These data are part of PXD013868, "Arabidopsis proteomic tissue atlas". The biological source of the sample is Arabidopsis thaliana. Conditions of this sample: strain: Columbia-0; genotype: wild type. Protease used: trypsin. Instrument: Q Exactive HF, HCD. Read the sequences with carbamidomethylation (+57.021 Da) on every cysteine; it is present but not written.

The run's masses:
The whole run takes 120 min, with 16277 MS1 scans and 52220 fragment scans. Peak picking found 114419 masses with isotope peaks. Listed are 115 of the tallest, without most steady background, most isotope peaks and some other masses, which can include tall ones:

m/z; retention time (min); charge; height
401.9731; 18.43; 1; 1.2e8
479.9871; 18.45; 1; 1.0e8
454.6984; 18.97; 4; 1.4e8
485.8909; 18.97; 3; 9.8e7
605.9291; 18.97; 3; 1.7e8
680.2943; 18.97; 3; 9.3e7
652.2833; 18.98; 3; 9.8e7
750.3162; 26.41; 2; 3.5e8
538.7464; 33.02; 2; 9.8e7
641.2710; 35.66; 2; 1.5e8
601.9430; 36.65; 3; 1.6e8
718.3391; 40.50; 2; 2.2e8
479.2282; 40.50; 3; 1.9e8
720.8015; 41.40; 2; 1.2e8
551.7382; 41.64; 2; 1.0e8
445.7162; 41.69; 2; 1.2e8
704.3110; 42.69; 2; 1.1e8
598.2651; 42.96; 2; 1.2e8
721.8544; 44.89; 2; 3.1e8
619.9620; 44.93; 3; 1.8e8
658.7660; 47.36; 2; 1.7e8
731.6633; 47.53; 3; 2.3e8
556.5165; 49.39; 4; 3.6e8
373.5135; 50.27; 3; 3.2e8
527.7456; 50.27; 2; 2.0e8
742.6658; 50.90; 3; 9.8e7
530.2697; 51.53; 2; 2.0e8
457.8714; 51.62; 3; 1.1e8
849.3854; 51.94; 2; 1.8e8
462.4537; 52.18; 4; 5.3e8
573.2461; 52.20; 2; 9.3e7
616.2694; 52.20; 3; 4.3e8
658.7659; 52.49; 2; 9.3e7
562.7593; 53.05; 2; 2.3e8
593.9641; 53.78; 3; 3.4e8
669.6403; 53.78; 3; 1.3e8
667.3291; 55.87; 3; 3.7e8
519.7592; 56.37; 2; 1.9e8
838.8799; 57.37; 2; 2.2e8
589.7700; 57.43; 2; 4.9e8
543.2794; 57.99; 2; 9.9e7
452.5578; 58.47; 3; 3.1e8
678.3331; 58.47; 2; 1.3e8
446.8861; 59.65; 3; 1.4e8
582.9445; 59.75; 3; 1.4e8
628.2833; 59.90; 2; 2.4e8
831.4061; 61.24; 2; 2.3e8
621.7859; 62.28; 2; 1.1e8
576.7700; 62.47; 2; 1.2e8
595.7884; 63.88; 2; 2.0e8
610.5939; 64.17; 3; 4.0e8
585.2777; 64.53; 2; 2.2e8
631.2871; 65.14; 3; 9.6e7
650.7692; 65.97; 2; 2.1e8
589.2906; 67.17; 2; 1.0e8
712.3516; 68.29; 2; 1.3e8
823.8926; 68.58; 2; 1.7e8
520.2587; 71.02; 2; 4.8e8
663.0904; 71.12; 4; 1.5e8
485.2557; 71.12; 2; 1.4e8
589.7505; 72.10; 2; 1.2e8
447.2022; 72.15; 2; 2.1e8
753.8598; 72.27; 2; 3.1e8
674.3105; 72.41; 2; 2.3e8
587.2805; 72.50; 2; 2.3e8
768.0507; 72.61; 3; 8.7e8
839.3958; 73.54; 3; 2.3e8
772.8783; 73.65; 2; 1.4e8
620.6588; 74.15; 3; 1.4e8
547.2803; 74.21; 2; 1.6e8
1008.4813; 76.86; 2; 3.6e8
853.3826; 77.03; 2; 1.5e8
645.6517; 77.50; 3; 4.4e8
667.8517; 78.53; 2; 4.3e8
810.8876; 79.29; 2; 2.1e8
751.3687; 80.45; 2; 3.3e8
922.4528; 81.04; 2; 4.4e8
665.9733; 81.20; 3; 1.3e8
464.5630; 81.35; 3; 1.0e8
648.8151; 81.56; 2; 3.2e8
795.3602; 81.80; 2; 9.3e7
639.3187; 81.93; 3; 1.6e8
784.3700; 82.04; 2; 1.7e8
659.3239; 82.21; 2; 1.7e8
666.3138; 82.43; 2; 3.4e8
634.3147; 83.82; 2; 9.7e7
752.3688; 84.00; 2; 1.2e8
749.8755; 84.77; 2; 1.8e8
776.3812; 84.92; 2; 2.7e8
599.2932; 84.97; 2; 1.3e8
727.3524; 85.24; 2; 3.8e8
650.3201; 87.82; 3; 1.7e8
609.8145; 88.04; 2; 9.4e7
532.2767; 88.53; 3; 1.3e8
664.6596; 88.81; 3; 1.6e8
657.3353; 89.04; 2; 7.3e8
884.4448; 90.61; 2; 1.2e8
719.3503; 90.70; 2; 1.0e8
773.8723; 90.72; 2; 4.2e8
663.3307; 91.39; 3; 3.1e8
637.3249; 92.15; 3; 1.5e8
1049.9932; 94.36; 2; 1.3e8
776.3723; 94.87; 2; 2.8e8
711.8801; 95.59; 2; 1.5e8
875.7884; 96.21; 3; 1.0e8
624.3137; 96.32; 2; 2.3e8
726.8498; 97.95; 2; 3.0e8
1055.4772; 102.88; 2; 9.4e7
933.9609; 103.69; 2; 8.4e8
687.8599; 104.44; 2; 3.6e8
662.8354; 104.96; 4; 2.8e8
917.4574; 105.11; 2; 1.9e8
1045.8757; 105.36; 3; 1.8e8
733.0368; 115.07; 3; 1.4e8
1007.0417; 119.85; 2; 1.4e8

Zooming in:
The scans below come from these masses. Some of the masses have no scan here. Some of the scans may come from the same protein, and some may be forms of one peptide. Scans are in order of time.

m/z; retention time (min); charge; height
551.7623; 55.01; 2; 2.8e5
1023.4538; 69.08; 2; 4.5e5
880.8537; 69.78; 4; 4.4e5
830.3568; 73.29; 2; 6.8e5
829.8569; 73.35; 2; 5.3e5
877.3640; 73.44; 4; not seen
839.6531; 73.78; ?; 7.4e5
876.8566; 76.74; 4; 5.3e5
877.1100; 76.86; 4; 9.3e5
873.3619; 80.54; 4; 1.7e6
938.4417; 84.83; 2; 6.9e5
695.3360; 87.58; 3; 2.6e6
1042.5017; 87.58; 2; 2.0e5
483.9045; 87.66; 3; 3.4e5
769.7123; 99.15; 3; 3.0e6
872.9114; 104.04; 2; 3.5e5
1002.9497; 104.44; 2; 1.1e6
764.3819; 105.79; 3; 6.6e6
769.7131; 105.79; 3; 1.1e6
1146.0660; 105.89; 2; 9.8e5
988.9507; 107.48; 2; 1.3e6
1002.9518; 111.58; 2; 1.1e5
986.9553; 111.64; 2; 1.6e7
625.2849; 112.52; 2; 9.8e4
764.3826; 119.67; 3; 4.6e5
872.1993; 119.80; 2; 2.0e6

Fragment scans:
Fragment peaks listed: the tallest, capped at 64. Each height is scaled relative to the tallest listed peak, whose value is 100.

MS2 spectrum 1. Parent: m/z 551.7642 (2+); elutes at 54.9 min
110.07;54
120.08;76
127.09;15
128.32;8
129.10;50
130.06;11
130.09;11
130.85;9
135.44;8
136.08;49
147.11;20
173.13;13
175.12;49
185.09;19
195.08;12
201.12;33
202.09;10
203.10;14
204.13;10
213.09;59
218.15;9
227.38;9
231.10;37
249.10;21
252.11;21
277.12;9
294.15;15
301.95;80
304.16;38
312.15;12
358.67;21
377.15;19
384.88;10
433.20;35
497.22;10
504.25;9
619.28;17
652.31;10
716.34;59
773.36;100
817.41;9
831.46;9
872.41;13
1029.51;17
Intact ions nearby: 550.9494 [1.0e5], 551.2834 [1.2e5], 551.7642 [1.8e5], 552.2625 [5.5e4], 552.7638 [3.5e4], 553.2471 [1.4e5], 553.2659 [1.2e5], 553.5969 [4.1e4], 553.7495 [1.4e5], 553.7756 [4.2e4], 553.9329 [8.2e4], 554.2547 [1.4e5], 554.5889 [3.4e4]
Top candidate: ETVGPWEER
Certainty: very high, 99%
Source protein: Alpha-L-arabinofuranosidase 1 (ASD1, Q9SG80)
Peak annotations: y6 (773.36), b2-H2O (213.09), y5 (716.34), y1 (175.12), y2 (304.16), b2 (231.10), y3 (433.20), int(TV) (201.12), y5++ (358.67), y4 (619.28), a2 (203.10), int(TV-CO) (173.13), b3-H2O (312.15), b6-H2O (652.31)

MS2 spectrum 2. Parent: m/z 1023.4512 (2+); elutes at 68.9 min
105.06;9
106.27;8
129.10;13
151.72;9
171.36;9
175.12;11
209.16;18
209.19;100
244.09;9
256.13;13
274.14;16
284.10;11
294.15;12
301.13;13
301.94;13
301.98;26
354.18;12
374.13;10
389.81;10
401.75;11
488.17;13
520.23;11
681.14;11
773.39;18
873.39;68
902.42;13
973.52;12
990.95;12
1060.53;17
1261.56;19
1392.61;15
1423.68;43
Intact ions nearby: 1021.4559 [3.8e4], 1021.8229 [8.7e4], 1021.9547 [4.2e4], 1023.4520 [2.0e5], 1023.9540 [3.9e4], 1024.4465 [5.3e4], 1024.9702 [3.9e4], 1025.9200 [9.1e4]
Top candidate: WNPGAQMTEEEAAAEQQR
Certainty: high, 90%
Source protein: Protein Dr1 homolog (DR1, P49592)
Peak annotations: y16++ (873.39), y11 (1261.56), y7 (773.39), y12 (1392.61), y8 (902.42), b2 (301.13), int(PGAQ) (354.18), y1 (175.12), b2-NH3 (284.10)

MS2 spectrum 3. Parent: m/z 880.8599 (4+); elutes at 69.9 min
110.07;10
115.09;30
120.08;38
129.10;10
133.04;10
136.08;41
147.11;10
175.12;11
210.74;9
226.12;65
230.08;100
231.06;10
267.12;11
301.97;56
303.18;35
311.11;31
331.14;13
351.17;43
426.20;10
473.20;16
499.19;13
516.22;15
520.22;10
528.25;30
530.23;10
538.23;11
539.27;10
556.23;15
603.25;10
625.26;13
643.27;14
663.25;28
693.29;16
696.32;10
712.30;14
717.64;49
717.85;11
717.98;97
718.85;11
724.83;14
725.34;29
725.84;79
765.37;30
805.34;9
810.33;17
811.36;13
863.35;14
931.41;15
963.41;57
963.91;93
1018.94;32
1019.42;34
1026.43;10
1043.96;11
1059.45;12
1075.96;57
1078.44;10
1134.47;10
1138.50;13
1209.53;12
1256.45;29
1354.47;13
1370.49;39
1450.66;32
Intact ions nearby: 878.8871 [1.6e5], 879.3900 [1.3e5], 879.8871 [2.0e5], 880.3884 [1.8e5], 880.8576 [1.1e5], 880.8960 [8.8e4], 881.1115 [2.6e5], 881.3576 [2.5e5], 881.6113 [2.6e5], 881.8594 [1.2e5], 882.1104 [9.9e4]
Top candidate: IGCNAM[+15.9949]FTDDDNPQGSCQFHASGPFFHDGM[+15.9949]K
Certainty: high, 90%
Source protein: Cysteine and histidine-rich domain-containing protein RAR1 (RAR1, Q9SE33)
Peak annotations: y19+++ isotope (717.98), y17++ isotope (963.91), y17++ (963.41), y19++ (1075.96), y19+++ (717.64), y3 (351.17), b12 (1370.49), Imm-F (120.08), y18-NH3++ (1018.94), b11 (1256.45), b6 (663.25), b7 (810.33), b5 (516.22), y14++ (811.36), b5-NH3 (499.19), y10 (1138.50), b3 (331.14), y11 (1209.53), y19-CH4SO++ (1043.96), Imm-H (110.07), y1-H2O (129.10), y1 (147.11), Imm-C(cam) (133.04), y5 (603.25)

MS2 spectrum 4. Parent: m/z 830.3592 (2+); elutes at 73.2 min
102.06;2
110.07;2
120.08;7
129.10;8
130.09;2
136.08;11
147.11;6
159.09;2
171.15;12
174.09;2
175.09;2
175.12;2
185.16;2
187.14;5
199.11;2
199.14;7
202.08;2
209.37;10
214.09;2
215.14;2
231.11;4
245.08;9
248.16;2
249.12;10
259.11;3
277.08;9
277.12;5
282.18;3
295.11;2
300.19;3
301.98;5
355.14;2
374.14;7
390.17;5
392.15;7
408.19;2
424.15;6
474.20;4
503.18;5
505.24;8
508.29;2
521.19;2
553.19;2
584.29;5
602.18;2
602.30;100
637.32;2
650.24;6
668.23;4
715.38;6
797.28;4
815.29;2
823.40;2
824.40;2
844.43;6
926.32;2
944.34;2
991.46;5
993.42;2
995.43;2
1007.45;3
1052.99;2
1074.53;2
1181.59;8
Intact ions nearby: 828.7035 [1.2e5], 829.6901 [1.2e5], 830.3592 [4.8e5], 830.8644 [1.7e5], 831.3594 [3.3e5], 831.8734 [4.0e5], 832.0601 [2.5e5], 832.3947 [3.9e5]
Top candidate: EFDEFM[+15.9949]EIPPCTK with an M+1 precursor
Certainty: very high, 99%
Source protein: Cysteine and histidine-rich domain-containing protein RAR1 (RAR1, Q9SE33)
Peak annotations: y5 (602.30), a2 (249.12), int(M[+15.9949]E) (277.08), int(DE) (245.08), y4 (505.24), y1-H2O (129.10), b3 (392.15), b3-H2O (374.14), Imm-F (120.08), y1 (147.11), y7 (844.43), int(EFM[+15.9949]) (424.15), b5-H2O (650.24), y6 (715.38), y8 (991.46), y5-H2O (584.29), b4-H2O (503.18), b2 (277.12), int(M[+15.9949]EI) (390.17), b6-H2O (797.28), b2-H2O (259.11), y1-NH3 (130.09), y2 (248.16), b4 (521.19), b8-CH4SO (993.42), int(PPC) (355.14), b7-H2O (926.32), b7 (944.34), a1 (102.06), y3 (408.19), y9-CH4SO (1074.53), b6 (815.29)

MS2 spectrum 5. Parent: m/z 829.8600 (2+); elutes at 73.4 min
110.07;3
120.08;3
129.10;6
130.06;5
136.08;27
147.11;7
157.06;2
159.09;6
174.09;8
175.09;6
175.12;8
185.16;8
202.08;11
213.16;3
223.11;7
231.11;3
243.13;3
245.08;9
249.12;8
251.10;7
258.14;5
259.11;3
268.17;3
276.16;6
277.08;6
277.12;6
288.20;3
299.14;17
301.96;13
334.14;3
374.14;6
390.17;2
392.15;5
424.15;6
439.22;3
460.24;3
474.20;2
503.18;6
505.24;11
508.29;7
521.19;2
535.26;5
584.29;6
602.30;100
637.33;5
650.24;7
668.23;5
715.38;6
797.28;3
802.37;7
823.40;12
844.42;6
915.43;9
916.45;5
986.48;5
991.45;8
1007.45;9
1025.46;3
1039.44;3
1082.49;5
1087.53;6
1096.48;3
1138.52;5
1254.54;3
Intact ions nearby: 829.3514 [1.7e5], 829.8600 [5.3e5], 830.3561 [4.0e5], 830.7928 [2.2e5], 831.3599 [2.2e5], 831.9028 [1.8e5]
Top candidate: EFDEFM[+15.9949]EIPPCTK
Certainty: very high, 99%
Source protein: Cysteine and histidine-rich domain-containing protein RAR1 (RAR1, Q9SE33)
Peak annotations: y5 (602.30), y4 (505.24), int(DE) (245.08), y8 (991.45), a2 (249.12), y1 (147.11), b5-H2O (650.24), int(EFM[+15.9949]) (424.15), b3-H2O (374.14), y5-H2O (584.29), y6 (715.38), b2 (277.12), int(M[+15.9949]E) (277.08), b4-H2O (503.18), y7 (844.42), y1-H2O (129.10), y9 (1138.52), b3 (392.15), Imm-F (120.08), int(EI) (243.13), b2-H2O (259.11), b6-H2O (797.28), int(M[+15.9949]EI) (390.17), b4 (521.19)

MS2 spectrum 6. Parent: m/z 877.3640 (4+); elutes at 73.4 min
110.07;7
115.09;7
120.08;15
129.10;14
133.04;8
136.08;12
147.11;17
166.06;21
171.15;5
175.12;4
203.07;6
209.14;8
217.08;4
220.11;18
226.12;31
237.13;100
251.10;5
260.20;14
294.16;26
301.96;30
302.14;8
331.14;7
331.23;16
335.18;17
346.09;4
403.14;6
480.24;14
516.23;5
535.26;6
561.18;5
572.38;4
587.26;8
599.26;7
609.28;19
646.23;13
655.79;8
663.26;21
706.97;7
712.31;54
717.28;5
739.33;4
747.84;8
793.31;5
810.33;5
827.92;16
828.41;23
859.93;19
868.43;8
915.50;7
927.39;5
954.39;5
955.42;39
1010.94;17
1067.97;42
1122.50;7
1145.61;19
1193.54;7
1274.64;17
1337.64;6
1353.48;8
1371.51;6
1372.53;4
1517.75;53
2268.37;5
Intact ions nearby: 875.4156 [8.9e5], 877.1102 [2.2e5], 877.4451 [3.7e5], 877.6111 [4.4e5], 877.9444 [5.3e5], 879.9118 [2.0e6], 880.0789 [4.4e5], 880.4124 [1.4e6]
Top candidate: IGCNAM[+15.9949]FTDDDNPQGSCQFHASGPFFHDGMK with an M+2 precursor
Certainty: high, 85%
Source protein: Cysteine and histidine-rich domain-containing protein RAR1 (RAR1, Q9SE33)
Peak annotations: y19+++ (712.31), y19++ (1067.97), y17++ (955.42), b6 (663.26), y1 (147.11), y18-NH3++ (1010.94), y3 (335.18), Imm-F (120.08), y1-H2O (129.10), b6-NH3 (646.23), y5 (587.26), b12-NH3 (1353.48), Imm-C(cam) (133.04), y11 (1193.54), Imm-H (110.07), b6-CH4SO (599.26), b3 (331.14), y10 (1122.50), int(GCNA) (403.14), b7-NH3 (793.31), b5 (516.23), b7 (810.33), y13++ (739.33), int(DDD) (346.09)

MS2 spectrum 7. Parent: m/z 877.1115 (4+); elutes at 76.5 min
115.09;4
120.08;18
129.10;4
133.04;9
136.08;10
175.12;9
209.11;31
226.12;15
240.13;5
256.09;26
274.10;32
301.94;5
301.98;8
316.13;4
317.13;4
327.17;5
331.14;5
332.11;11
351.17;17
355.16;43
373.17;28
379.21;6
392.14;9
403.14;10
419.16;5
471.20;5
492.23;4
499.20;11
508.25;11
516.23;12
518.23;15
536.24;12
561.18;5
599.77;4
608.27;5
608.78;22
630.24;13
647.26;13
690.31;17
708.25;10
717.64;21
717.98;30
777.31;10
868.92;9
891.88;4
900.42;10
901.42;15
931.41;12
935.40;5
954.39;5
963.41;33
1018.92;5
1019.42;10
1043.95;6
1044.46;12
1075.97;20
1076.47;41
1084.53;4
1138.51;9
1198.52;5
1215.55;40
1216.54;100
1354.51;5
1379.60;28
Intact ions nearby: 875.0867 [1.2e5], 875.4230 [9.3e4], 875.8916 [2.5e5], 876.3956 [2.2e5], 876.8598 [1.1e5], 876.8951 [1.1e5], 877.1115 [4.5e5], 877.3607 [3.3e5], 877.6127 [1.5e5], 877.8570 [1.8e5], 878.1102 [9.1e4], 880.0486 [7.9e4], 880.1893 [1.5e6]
Top candidate: IGCNAMFTDDDNPQGSCQFHASGPFFHDGM[+15.9949]K with an M+1 precursor
Certainty: low, 55%
Source protein: Cysteine and histidine-rich domain-containing protein RAR1 (RAR1, Q9SE33), if the peptide is right
Peak annotations: y19++ isotope (1076.47), y17++ (963.41), y19+++ (717.64), y19++ (1075.97), Imm-F (120.08), y3 (351.17), b6-NH3 (630.24), b6 (647.26), b5 (516.23), y17-CH4SO++ (931.41), b5-NH3 (499.20), int(TDD) (332.11), int(GCNA) (403.14), b7-NH3 (777.31), y18-NH3++ isotope (1019.42), y10 (1138.51), Imm-C(cam) (133.04), b12 (1354.51), b3 (331.14), y18-NH3++ (1018.92), y17-H2O++ (954.39), int(NAM) (317.13), y1-H2O (129.10)

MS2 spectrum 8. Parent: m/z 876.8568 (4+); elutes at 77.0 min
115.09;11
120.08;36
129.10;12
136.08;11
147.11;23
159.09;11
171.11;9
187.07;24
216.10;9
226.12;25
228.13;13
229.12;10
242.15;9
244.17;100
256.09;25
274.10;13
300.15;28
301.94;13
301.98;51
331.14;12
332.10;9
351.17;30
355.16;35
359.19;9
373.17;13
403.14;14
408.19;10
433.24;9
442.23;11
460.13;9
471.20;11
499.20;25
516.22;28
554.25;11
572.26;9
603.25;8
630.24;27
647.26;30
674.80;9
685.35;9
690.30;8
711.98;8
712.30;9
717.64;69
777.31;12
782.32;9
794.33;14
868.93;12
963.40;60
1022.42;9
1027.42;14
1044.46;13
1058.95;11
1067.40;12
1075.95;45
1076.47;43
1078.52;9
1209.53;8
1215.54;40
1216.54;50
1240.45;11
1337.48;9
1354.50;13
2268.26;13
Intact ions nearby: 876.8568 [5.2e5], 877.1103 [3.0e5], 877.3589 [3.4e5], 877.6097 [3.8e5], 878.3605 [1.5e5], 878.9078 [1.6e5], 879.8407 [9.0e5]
Compared with scan 3, the neutral mass is about 16.01 Da lighter. Recurring here: scan 3's b5, y1, y3, y5, y11, y17++, y19++ and y19+++. Moved by the same mass: scan 3's b7 to 794.33, b11 to 1240.45, b12 to 1354.50.
Top candidate: IGCNAMFTDDDNPQGSCQFHASGPFFHDGM[+15.9949]K
Certainty: high, 90%
Source protein: Cysteine and histidine-rich domain-containing protein RAR1 (RAR1, Q9SE33)
Peak annotations: y19+++ (717.64), y17++ (963.40), y19++ (1075.95), Imm-F (120.08), y3 (351.17), b6 (647.26), b5 (516.22), b6-NH3 (630.24), b5-NH3 (499.20), y1 (147.11), b7 (794.33), int(GCNA) (403.14), y18++ (1027.42), b12 (1354.50), y1-H2O (129.10), b7-NH3 (777.31), b3 (331.14), b11 (1240.45), b2 (171.11), int(GCN) (332.10), int(ASG) (216.10), b12-NH3 (1337.48), y5 (603.25), y11 (1209.53)

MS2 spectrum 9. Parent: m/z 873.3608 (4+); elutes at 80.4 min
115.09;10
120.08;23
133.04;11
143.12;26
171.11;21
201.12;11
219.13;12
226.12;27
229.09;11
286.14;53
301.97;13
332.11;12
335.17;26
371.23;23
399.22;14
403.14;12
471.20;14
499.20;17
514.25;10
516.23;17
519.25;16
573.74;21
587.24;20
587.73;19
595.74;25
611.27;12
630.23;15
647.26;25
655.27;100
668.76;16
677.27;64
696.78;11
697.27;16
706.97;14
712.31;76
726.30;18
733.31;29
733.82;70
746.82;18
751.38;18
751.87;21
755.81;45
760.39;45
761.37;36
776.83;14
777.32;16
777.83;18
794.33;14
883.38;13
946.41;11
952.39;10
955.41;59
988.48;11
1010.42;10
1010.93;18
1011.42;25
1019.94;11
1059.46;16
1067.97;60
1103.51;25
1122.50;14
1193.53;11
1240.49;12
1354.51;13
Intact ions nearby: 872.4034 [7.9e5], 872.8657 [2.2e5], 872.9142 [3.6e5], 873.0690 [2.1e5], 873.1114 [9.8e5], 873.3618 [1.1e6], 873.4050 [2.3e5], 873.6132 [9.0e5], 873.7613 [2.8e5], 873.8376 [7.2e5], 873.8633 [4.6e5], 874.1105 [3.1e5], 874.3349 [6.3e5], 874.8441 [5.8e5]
Top candidate: IGCNAMFTDDDNPQGSCQFHASGPFFHDGMK with an M+2 precursor
Certainty: moderate, 80%
Other candidates: IGCNAMFTDDDN[+0.9840]PQGSCQFHASGPFFHDGMK with an M+1 precursor - very low, 10%
Either deamidation, or the instrument picked a heavier isotope.
Source protein: Cysteine and histidine-rich domain-containing protein RAR1 (RAR1, Q9SE33)
Peak annotations, assuming the first: y19+++ (712.31), y19++ (1067.97), y17++ (955.41), a2 (143.12), y3 (335.17), b6 (647.26), y18-NH3++ isotope (1011.42), Imm-F (120.08), b2 (171.11), y18-NH3++ (1010.93), b5 (516.23), b5-NH3 (499.20), y19-NH3++ (1059.46), b7-NH3 (777.32), b6-NH3 (630.23), y10 (1122.50), b7 (794.33), y15++ (883.38), b12 (1354.51), int(GCNA) (403.14), int(TDD) (332.11), y11 (1193.53), Imm-C(cam) (133.04), y17-H2O++ (946.41), b9 (1010.42)

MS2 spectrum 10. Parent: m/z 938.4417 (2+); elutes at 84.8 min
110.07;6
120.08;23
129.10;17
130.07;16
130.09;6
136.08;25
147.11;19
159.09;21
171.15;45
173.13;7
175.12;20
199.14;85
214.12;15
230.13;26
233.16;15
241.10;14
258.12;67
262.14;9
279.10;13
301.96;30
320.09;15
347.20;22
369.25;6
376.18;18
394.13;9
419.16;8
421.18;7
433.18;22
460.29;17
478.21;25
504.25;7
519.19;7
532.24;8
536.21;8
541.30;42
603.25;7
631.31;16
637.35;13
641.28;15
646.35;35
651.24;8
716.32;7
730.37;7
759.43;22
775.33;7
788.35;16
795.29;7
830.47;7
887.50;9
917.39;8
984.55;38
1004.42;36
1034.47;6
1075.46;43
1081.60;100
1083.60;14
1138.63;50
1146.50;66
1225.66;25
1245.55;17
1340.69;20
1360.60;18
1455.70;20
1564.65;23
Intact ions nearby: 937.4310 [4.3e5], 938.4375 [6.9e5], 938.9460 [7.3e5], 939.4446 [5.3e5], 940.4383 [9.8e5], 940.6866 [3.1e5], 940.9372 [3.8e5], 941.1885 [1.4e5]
Top candidate: WAYDDSGPPGALGEITAR
Certainty: high, 90%
Source protein: Serine/threonine-protein kinase GRIK1 (GRIK1, Q93V58)
Peak annotations: y11 (1081.60), b2 (258.12), y12 (1138.63), y11++ (541.30), y10 (984.55), y6 (646.35), a2 (230.13), y13 (1225.66), Imm-Y (136.08), y7 (759.43), y3 (347.20), Imm-W (159.09), y14 (1340.69), y1 (175.12), y15 (1455.70), y4 (460.29), int(YD) (279.10), y9 (887.50), int(YDD) (394.13), b5 (651.24), b4 (536.21), b7 (795.29), y8 (830.47), b3 (421.18)

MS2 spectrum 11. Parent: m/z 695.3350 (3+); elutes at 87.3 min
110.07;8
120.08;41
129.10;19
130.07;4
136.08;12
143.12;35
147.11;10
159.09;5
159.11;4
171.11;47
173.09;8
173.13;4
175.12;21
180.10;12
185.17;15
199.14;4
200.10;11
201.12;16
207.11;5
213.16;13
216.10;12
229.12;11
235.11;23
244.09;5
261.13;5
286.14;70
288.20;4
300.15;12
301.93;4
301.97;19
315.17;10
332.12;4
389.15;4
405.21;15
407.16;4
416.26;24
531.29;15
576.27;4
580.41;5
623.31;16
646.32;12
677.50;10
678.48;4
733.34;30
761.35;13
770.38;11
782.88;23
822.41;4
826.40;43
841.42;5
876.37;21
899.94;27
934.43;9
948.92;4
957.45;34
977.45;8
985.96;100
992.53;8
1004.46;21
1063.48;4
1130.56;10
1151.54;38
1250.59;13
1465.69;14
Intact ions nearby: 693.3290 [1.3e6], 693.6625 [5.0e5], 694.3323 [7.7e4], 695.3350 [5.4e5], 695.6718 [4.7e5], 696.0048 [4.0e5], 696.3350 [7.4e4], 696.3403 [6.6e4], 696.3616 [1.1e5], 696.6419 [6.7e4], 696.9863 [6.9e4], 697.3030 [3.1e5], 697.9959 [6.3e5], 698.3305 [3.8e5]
Top candidate: IGDFSVSQVFKDDDDQLR
Certainty: very high, 99%
Source protein: Serine/threonine-protein kinase GRIK1 (GRIK1, Q93V58) (or a close relative)
Peak annotations: y17++ (985.96), b3 (286.14), b2 (171.11), y14++ (826.40), Imm-F (120.08), y9 (1151.54), a2 (143.12), y16++ (957.45), y12++ (733.34), y15++ (899.94), y3 (416.26), int(FS) (235.11), y13++ (782.88), y7 (876.37), y1 (175.12), y8 (1004.46), y4 (531.29), y12 (1465.69), y10 (1250.59), y6 (761.35), int(SQ) (216.10), y5 (646.32), int(VSQ) (315.17), y17-NH3++ (977.45), int(FS-CO) (207.11), int(DQ) (244.09), int(GDFS) (407.16), y2 (288.20), y9++ (576.27)

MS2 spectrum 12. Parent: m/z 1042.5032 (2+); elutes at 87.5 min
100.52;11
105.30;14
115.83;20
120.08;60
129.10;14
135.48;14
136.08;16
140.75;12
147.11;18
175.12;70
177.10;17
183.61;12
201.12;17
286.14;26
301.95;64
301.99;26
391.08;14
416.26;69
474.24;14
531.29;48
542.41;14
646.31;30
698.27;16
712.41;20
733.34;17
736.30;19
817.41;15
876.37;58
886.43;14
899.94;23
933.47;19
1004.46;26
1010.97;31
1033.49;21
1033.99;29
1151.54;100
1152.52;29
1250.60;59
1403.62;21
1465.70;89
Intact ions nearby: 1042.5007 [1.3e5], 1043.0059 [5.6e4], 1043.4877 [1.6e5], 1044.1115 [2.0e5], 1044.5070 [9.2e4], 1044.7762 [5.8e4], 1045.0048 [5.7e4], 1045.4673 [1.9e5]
The same neutral mass as scan 11, in a different charge state and at about the same time. Recurring here: scan 11's y5, y7, y8, y9, y10, y12, y12++ and y15++.
Top candidate: IGDFSVSQVFKDDDDQLR
Certainty: very high, 99%
Source protein: Serine/threonine-protein kinase GRIK1 (GRIK1, Q93V58) (or a close relative)
Peak annotations: y9 (1151.54), y12 (1465.70), y1 (175.12), y3 (416.26), Imm-F (120.08), y10 (1250.60), y7 (876.37), y4 (531.29), y5 (646.31), p-NH3++ (1033.99), y8 (1004.46), b3 (286.14), y15++ (899.94), p-H2O++ (1033.49), b9 (933.47), y12++ (733.34), y14-H2O++ (817.41)

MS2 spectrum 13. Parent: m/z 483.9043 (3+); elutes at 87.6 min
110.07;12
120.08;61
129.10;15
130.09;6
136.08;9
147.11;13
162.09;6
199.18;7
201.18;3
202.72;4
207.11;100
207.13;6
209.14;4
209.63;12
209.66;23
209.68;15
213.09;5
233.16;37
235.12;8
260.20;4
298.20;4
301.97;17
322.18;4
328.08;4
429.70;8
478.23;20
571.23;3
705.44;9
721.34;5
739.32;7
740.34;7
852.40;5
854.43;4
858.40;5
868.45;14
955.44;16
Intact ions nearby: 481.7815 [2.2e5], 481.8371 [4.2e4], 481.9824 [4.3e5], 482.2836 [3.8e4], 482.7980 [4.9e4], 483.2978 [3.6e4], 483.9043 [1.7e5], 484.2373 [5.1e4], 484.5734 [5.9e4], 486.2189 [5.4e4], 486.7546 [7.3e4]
Top candidate: SFFIPHMWQEK
Certainty: high, 90%
Source protein: Alpha-1,2-mannosyltransferase ALG9 (ALG9, Q9FZ49)
Peak annotations: a2 (207.11), Imm-F (120.08), y7++ (478.23), y7 (955.44), y1-H2O (129.10), y1 (147.11), Imm-H (110.07), y6++ (429.70), y1-NH3 (130.09), y5 (721.34), y6 (858.40)

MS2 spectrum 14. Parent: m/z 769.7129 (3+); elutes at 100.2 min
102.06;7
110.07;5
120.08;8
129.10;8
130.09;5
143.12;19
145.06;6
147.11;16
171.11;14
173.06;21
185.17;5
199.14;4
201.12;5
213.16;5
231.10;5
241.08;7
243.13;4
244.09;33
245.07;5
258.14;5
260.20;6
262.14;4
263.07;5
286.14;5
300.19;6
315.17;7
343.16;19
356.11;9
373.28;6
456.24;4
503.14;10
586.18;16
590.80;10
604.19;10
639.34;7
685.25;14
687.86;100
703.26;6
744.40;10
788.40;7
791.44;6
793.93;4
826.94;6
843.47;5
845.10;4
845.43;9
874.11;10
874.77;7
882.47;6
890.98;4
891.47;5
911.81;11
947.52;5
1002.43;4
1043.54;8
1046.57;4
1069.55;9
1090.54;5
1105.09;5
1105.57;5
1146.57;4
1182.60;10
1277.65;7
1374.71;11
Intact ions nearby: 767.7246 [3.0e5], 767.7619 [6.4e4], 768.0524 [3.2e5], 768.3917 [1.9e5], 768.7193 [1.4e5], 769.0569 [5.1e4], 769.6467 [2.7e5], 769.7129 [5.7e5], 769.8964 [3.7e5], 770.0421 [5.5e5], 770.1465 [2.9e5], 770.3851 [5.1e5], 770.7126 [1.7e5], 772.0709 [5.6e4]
Top candidate: EEDM[+15.9949]TVVLPPHSFSSFDLLK
Certainty: very high, 99%
Source protein: Alpha-L-arabinofuranosidase 1 (ASD1, Q9SG80)
Peak annotations: y12++ (687.86), y1 (147.11), y12 (1374.71), b4-H2O (503.14), y13++ (744.40), y10++ (590.80), b5-H2O (604.19), b3-H2O (356.11), Imm-F (120.08), y9 (1043.54), y1-H2O (129.10), y11 (1277.65), a1 (102.06), b2-H2O (241.08), int(TVV) (300.19), b6-H2O (703.26), y3 (373.28), y7-H2O (791.44), y2 (260.20), a2 (231.10), y15++ (843.47), y1-NH3 (130.09), int(TV) (201.12), int(DM[+15.9949]) (263.07), int(VL-CO) (185.17), Imm-H (110.07), int(VL) (213.16), int(VV) (199.14), y14++ (793.93)

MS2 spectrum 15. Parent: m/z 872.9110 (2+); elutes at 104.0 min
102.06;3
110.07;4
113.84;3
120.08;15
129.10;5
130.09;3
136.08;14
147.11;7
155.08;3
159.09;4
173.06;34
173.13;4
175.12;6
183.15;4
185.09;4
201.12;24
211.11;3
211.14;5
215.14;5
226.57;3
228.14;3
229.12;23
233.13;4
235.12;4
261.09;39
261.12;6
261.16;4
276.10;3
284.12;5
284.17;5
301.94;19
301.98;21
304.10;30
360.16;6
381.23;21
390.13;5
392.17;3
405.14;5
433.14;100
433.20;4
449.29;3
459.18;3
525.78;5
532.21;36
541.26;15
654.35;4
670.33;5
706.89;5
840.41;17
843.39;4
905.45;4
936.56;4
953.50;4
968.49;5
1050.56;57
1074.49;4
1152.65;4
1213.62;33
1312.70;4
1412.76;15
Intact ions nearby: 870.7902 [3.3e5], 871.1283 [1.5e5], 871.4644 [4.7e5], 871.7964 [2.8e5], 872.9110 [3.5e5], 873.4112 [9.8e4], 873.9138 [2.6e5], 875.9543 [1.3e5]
Top candidate: unassigned

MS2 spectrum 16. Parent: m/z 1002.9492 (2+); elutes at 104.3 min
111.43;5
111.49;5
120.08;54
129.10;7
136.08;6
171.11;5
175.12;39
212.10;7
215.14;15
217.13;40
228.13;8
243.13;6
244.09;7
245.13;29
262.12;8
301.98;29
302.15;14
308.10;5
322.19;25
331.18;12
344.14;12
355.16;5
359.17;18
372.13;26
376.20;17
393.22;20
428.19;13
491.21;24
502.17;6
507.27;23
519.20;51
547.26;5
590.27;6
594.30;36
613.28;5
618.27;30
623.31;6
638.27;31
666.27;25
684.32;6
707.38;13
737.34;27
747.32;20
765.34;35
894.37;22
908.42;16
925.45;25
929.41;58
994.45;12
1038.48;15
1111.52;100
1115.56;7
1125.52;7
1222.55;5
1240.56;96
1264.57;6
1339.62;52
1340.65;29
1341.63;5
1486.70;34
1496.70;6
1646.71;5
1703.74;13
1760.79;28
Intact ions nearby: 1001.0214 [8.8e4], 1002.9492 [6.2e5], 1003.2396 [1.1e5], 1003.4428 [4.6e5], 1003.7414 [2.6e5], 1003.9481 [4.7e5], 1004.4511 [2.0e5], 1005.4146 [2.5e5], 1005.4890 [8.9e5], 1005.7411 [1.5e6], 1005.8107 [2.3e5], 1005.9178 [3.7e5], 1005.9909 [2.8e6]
Top candidate: FPGGCFVEGEW[+31.9898]LSNAFR
Certainty: high, 90%
Source protein: Alpha-L-arabinofuranosidase 1 (ASD1, Q9SG80)
Peak annotations: y9 (1111.52), y10 (1240.56), y16++ (929.41), Imm-F (120.08), y11 (1339.62), b5 (519.20), a2 (217.13), y1 (175.12), y5 (594.30), b7 (765.34), y12 (1486.70), a6 (638.27), int(PGGCFV) (618.27), b2 (245.13), y15 (1760.79), a7 (737.34), int(PGGC) (372.13), y2 (322.19), y7 (925.45), b6 (666.27), a5 (491.21), y4 (507.27), b8 (894.37), y3 (393.22), b4 (359.17), y3-NH3 (376.20), y7-NH3 (908.42), b3 (302.15), y14 (1703.74), y6 (707.38), a4 (331.18), int(PGG) (212.10), y10-H2O (1222.55), y9-H2O++ (547.26), y13 (1646.71), int(CF) (308.10)

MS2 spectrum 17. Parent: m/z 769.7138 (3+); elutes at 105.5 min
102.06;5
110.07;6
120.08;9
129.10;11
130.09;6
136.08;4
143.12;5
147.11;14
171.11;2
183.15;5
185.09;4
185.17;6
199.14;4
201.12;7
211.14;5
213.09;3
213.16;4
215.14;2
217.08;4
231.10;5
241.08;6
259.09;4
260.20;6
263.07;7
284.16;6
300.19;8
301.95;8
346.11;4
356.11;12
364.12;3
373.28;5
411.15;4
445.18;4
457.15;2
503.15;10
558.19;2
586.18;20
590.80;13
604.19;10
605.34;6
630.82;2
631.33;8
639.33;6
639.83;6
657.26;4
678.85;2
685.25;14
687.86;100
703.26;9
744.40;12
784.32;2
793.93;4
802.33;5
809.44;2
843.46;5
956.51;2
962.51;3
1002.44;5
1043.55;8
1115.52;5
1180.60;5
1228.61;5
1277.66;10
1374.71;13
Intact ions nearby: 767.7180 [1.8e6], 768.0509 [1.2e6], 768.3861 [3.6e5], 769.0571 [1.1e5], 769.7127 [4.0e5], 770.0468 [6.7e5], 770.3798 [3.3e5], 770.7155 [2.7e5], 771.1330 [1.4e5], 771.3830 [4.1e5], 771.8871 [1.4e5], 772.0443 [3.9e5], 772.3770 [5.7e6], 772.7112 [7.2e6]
Same precursor as scan 14, but 5 min later. Recurring here: scan 14's y9, y10++, y11, y12, y12++, y13++, y14++ and y15++.
Top candidate: EEDM[+15.9949]TVVLPPHSFSSFDLLK
Certainty: very high, 99%
Source protein: Alpha-L-arabinofuranosidase 1 (ASD1, Q9SG80)
Peak annotations: y12++ (687.86), y1 (147.11), y12 (1374.71), y10++ (590.80), b3-H2O (356.11), y13++ (744.40), y1-H2O (129.10), y11 (1277.66), b4-H2O (503.15), b5-H2O (604.19), b6-H2O (703.26), Imm-F (120.08), int(TVV) (300.19), y9 (1043.55), int(DM[+15.9949]) (263.07), int(TV) (201.12), b2-H2O (241.08), y11++ isotope (639.83), y1-NH3 (130.09), Imm-H (110.07), int(VL-CO) (185.17), y2 (260.20), y11++ (639.33), y15++ (843.46), a2 (231.10), a1 (102.06), b7-H2O (802.33), int(LP-CO) (183.15), y3 (373.28), int(LP) (211.14), y10 (1180.60), int(VL) (213.16), int(VV) (199.14), y14++ (793.93), b2 (259.09), y7 (809.44), y12-H2O++ (678.85), y11-NH3++ (630.82), y8 (956.51)

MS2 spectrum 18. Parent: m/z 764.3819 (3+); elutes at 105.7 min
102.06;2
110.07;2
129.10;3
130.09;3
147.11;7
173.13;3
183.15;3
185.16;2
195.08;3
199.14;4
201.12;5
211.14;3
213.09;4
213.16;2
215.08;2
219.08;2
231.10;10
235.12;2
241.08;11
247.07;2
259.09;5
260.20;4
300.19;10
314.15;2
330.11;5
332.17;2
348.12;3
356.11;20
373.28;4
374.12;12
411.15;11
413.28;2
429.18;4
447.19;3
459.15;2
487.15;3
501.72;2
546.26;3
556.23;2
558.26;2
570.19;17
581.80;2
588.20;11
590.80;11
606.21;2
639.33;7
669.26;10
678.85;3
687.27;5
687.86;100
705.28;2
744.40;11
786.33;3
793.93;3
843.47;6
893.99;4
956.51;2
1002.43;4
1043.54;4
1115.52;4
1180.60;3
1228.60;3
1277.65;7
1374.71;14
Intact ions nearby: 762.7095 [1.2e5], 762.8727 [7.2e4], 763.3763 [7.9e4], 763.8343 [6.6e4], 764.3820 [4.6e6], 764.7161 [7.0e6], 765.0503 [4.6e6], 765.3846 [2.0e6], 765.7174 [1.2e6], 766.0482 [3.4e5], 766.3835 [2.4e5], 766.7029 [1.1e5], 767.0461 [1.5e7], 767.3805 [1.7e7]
Compared with scan 14, the neutral mass is about 15.99 Da lighter. Recurring here: that scan's y9, y10++, y11, y12, y12++, y13++, y14++ and y15++.
Top candidate: EEDMTVVLPPHSFSSFDLLK
Certainty: very high, 99%
Source protein: Alpha-L-arabinofuranosidase 1 (ASD1, Q9SG80)
Peak annotations: y12++ (687.86), b3-H2O (356.11), y12 (1374.71), b3 (374.12), y10++ (590.80), y13++ (744.40), b5-H2O (588.20), b2-H2O (241.08), int(TVV) (300.19), a2 (231.10), y1 (147.11), y11++ (639.33), y11 (1277.65), y15++ (843.47), int(TV) (201.12), b2 (259.09), int(DMT-H2O) (330.11), b6-H2O (687.27), y3 (373.28), y2 (260.20), y9 (1043.54), int(VV) (199.14), y16++ (893.99), y14++ (793.93), y12-H2O++ (678.85), int(DMT) (348.12), int(DMTV) (447.19), y10 (1180.60), y1-H2O (129.10), y1-NH3 (130.09), b4-H2O (487.15), b7-H2O (786.33), int(TV-CO) (173.13), int(LP) (211.14), int(LP-CO) (183.15), Imm-H (110.07), int(VL-CO) (185.16), int(VL) (213.16), y8 (956.51), int(PH) (235.12), a1 (102.06), int(MTV) (332.17), int(TVVL) (413.28), y10-H2O++ (581.80), int(MTV-H2O) (314.15), b5 (606.21), b6 (705.28), int(DM-CO) (219.08), int(DM) (247.07)

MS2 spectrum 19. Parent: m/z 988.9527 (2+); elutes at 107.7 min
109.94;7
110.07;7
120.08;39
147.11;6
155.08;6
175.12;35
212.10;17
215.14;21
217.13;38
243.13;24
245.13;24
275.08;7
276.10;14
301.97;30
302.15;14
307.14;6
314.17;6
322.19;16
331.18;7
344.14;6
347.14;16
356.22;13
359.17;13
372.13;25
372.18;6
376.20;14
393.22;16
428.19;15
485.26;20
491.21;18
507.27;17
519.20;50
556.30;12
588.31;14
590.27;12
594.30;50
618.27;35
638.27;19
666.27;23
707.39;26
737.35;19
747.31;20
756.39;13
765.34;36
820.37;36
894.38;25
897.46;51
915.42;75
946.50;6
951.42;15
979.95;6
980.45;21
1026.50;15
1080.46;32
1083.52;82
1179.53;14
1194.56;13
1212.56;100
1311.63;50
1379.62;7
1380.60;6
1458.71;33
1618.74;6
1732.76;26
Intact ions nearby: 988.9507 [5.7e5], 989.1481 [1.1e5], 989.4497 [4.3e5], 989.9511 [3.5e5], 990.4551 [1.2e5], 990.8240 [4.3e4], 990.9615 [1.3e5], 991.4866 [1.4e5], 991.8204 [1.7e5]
Compared with scan 16, this peptide measures about 27.99 Da lighter. Recurring here: that scan's b7, b8, y1, y2, y3, y4, y5 and y6. Shifted by that mass: scan 16's y7 to 897.46, y9 to 1083.52, y10 to 1212.56, y11 to 1311.63, y12 to 1458.71.
Top candidate: FPGGCFVEGEW[+3.9949]LSNAFR
Certainty: high, 90%
Source protein: Alpha-L-arabinofuranosidase 1 (ASD1, Q9SG80)
Peak annotations: y10 (1212.56), y9 (1083.52), y16++ (915.42), y7 (897.46), y11 (1311.63), b5 (519.20), y5 (594.30), Imm-F (120.08), a2 (217.13), b7 (765.34), y1 (175.12), int(PGGCFV) (618.27), y12 (1458.71), y6 (707.39), y15 (1732.76), b8 (894.38), int(PGGC) (372.13), b2 (245.13), b6 (666.27), p-NH3++ (980.45), a7 (737.35), a6 (638.27), a5 (491.21), y4 (507.27), int(PGG) (212.10), y2 (322.19), y3 (393.22), y8 (1026.50), b3 (302.15), y3-NH3 (376.20), b4 (359.17), y10-H2O (1194.56), int(GGC) (275.08), a4 (331.18), y13 (1618.74), p-H2O++ (979.95), int(PG) (155.08)

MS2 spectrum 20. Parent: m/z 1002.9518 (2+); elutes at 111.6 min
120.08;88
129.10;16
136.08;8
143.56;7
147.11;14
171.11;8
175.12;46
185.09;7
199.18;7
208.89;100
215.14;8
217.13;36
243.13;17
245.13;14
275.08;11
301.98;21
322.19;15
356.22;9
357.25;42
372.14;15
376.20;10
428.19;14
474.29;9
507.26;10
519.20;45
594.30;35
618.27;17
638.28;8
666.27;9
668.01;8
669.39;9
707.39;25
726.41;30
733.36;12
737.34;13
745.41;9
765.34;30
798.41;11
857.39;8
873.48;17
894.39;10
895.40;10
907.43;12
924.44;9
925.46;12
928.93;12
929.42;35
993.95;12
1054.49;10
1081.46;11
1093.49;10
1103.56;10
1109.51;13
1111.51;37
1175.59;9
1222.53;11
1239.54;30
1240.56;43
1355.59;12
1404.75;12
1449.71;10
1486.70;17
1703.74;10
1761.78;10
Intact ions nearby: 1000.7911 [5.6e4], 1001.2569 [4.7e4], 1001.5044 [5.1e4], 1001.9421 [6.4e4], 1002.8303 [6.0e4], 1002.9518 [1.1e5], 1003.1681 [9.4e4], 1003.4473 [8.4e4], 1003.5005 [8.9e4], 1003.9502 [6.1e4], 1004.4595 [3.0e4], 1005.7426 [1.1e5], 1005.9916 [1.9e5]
The same precursor as scan 16, but 7 min later. Recurring here: scan 16's y5, y6, y7, y9, y10, y12, y14 and y16++.
Top candidate: FPGGCFVEGEW[+31.9898]LSNAFR
Certainty: high, 90%
Source protein: Alpha-L-arabinofuranosidase 1 (ASD1, Q9SG80)
Peak annotations: Imm-F (120.08), y1 (175.12), b5 (519.20), y10 (1240.56), y9 (1111.51), a2 (217.13), y16++ (929.42), y5 (594.30), b7 (765.34), y6 (707.39), int(PGGCFV) (618.27), y12 (1486.70), y2 (322.19), int(PGGC) (372.14), b2 (245.13), a7 (737.34), y7 (925.46), p-H2O++ (993.95), y7-H2O (907.43), int(GGC) (275.08), y10-H2O (1222.53), b8 isotope (895.40), y3-NH3 (376.20), b8 (894.39), y8 (1054.49), y9-H2O (1093.49), y14 (1703.74), y4 (507.26), b6 (666.27)

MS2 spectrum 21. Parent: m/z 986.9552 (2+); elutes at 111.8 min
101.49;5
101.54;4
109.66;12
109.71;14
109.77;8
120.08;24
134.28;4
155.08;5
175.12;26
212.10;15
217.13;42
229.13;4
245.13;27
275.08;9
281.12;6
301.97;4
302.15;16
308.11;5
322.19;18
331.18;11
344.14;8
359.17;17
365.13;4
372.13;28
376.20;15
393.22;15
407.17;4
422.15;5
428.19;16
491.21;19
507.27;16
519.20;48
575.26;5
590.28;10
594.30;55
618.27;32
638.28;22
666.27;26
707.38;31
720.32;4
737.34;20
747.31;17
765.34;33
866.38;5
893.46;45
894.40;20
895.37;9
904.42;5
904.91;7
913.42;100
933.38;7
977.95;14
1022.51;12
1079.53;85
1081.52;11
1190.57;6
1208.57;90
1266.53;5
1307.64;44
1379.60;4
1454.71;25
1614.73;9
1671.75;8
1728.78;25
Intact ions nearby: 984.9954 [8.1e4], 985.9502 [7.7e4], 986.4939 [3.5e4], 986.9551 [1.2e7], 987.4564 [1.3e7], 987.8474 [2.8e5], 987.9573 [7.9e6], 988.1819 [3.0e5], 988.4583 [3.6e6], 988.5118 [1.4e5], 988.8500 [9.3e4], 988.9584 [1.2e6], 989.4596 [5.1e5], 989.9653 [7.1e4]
Against scan 19, this peptide measures about 4.00 Da lighter. The peaks in common include scan 19's b6, b7, y1, y2, y3, y4, y5 and y6. Moved by the same mass: that scan's y7 to 893.46, y8 to 1022.51, y9 to 1079.53, y10 to 1208.57, y11 to 1307.64.
Top candidate: FPGGCFVEGEWLSNAFR
Certainty: very high, 99%
Source protein: Alpha-L-arabinofuranosidase 1 (ASD1, Q9SG80)
Peak annotations: y16++ (913.42), y10 (1208.57), y9 (1079.53), y5 (594.30), b5 (519.20), y7 (893.46), y11 (1307.64), a2 (217.13), b7 (765.34), int(PGGCFV) (618.27), y6 (707.38), int(PGGC) (372.13), b2 (245.13), b6 (666.27), y1 (175.12), y12 (1454.71), y15 (1728.78), Imm-F (120.08), a6 (638.28), a7 (737.34), a5 (491.21), y2 (322.19), b4 (359.17), y4 (507.27), b3 (302.15), y3 (393.22), y3-NH3 (376.20), int(PGG) (212.10), p-H2O++ (977.95), y8 (1022.51), a4 (331.18), y13 (1614.73), int(GGC) (275.08), y14 (1671.75), y16-NH3++ (904.91), y10-H2O (1190.57), int(PG) (155.08), y16-H2O++ (904.42), int(GGCF) (422.15), b11 (1266.53), int(CF) (308.11), int(GCF) (365.13), int(CFV) (407.17), b12 (1379.60)

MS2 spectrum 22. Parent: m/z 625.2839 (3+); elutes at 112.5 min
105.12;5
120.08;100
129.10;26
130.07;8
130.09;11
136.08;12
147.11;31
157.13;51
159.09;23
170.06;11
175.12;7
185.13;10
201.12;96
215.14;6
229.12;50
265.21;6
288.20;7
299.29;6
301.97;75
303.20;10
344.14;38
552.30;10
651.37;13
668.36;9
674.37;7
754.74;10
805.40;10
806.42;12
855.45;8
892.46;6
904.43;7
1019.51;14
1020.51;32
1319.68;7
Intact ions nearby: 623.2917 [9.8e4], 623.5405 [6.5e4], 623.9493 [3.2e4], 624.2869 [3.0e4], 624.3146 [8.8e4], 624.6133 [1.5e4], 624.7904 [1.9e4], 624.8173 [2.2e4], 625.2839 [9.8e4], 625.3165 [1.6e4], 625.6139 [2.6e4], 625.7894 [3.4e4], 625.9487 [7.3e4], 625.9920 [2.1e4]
Top candidate: not identified

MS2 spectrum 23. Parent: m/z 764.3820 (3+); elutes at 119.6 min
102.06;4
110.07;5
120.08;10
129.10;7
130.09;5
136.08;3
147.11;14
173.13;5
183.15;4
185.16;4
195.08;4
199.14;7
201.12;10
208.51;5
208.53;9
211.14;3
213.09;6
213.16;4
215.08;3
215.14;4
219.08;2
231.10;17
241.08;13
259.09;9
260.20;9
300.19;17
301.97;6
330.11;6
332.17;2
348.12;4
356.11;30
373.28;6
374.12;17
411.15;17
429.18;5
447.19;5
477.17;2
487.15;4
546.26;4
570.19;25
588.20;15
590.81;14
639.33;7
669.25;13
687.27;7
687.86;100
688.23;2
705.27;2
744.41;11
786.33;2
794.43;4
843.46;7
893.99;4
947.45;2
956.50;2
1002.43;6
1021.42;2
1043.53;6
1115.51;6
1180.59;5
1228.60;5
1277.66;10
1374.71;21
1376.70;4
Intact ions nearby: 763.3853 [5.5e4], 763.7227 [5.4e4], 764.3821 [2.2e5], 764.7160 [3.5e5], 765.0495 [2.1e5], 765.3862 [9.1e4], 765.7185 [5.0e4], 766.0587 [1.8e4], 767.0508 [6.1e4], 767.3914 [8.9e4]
The same precursor as scan 18, but 14 min later. The peaks in common include that scan's y10++, y11, y11++, y12, y12++, y13++, y15++ and y16++.
Top candidate: EEDMTVVLPPHSFSSFDLLK
Certainty: very high, 99%
Source protein: Alpha-L-arabinofuranosidase 1 (ASD1, Q9SG80)
Peak annotations: y12++ (687.86), b3-H2O (356.11), y12 (1374.71), b3 (374.12), int(TVV) (300.19), a2 (231.10), b5-H2O (588.20), y1 (147.11), y10++ (590.81), b2-H2O (241.08), y13++ (744.41), int(TV) (201.12), y11 (1277.66), Imm-F (120.08), b2 (259.09), y2 (260.20), y1-H2O (129.10), int(VV) (199.14), y11++ (639.33), b6-H2O (687.27), y15++ (843.46), int(DMT-H2O) (330.11), y9 (1043.53), y3 (373.28), Imm-H (110.07), y1-NH3 (130.09), int(TV-CO) (173.13), int(DMTV) (447.19), y10 (1180.59), y16++ (893.99), int(VL-CO) (185.16), int(VL) (213.16), b4-H2O (487.15), int(DMT) (348.12), int(LP-CO) (183.15), a1 (102.06), int(LP) (211.14), b7-H2O (786.33), y8 (956.50), b6 (705.27)

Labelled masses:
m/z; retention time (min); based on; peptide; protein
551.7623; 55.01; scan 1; ETVGPWEER; ASD1
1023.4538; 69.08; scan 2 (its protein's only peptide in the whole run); WNPGAQMTEEEAAAEQQR; DR1 (rests on one peptide)
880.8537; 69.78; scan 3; IGCNAM[+15.9949]FTDDDNPQGSCQFHASGPFFHDGM[+15.9949]K; RAR1
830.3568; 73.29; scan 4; EFDEFM[+15.9949]EIPPCTK with an M+1 precursor; RAR1
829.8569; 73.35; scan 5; EFDEFM[+15.9949]EIPPCTK; RAR1
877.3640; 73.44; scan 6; IGCNAM[+15.9949]FTDDDNPQGSCQFHASGPFFHDGMK with an M+2 precursor; RAR1
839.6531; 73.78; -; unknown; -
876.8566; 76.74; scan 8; IGCNAMFTDDDNPQGSCQFHASGPFFHDGM[+15.9949]K; RAR1
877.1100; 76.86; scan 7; IGCNAMFTDDDNPQGSCQFHASGPFFHDGM[+15.9949]K with an M+1 precursor (uncertain); RAR1, if the peptide is right
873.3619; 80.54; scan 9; IGCNAMFTDDDNPQGSCQFHASGPFFHDGMK with an M+2 precursor (uncertain); RAR1
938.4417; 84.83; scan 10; WAYDDSGPPGALGEITAR; GRIK1
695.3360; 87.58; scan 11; IGDFSVSQVFKDDDDQLR; GRIK1 (or a close relative)
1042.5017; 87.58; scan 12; IGDFSVSQVFKDDDDQLR; GRIK1 (or a close relative)
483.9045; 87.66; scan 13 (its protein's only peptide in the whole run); SFFIPHMWQEK; ALG9 (rests on one peptide)
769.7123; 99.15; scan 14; EEDM[+15.9949]TVVLPPHSFSSFDLLK; ASD1
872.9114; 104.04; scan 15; unknown; -
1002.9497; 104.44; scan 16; FPGGCFVEGEW[+31.9898]LSNAFR; ASD1
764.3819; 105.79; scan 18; EEDMTVVLPPHSFSSFDLLK; ASD1
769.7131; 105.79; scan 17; EEDM[+15.9949]TVVLPPHSFSSFDLLK; ASD1
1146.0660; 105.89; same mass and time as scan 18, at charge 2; EEDMTVVLPPHSFSSFDLLK; ASD1
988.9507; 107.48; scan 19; FPGGCFVEGEW[+3.9949]LSNAFR; ASD1
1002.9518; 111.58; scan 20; FPGGCFVEGEW[+31.9898]LSNAFR; ASD1
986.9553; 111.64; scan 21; FPGGCFVEGEWLSNAFR; ASD1
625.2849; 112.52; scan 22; unknown; -
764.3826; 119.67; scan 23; EEDMTVVLPPHSFSSFDLLK; ASD1
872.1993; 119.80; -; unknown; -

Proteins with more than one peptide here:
- Scans 1, 14, 16, 17, 18, 19, 20, 21 and 23: 3 peptides of Alpha-L-arabinofuranosidase 1 (ASD1, Q9SG80). These scans cover residues 265-281, 284-292 and 638-657 of its 678 residues.
- Scans 3, 4, 5, 6, 8 and 9: 2 peptides of Cysteine and histidine-rich domain-containing protein RAR1 (RAR1, Q9SE33). These scans cover residues 15-45 and 203-215 of its 226 residues. Scan 7 may belong here too.
- Scans 10, 11 and 12: 2 peptides of Serine/threonine-protein kinase GRIK1 (GRIK1, Q93V58). These scans cover residues 200-217 and 255-272 of its 396 residues. 1 of the peptides could also come from a close relative.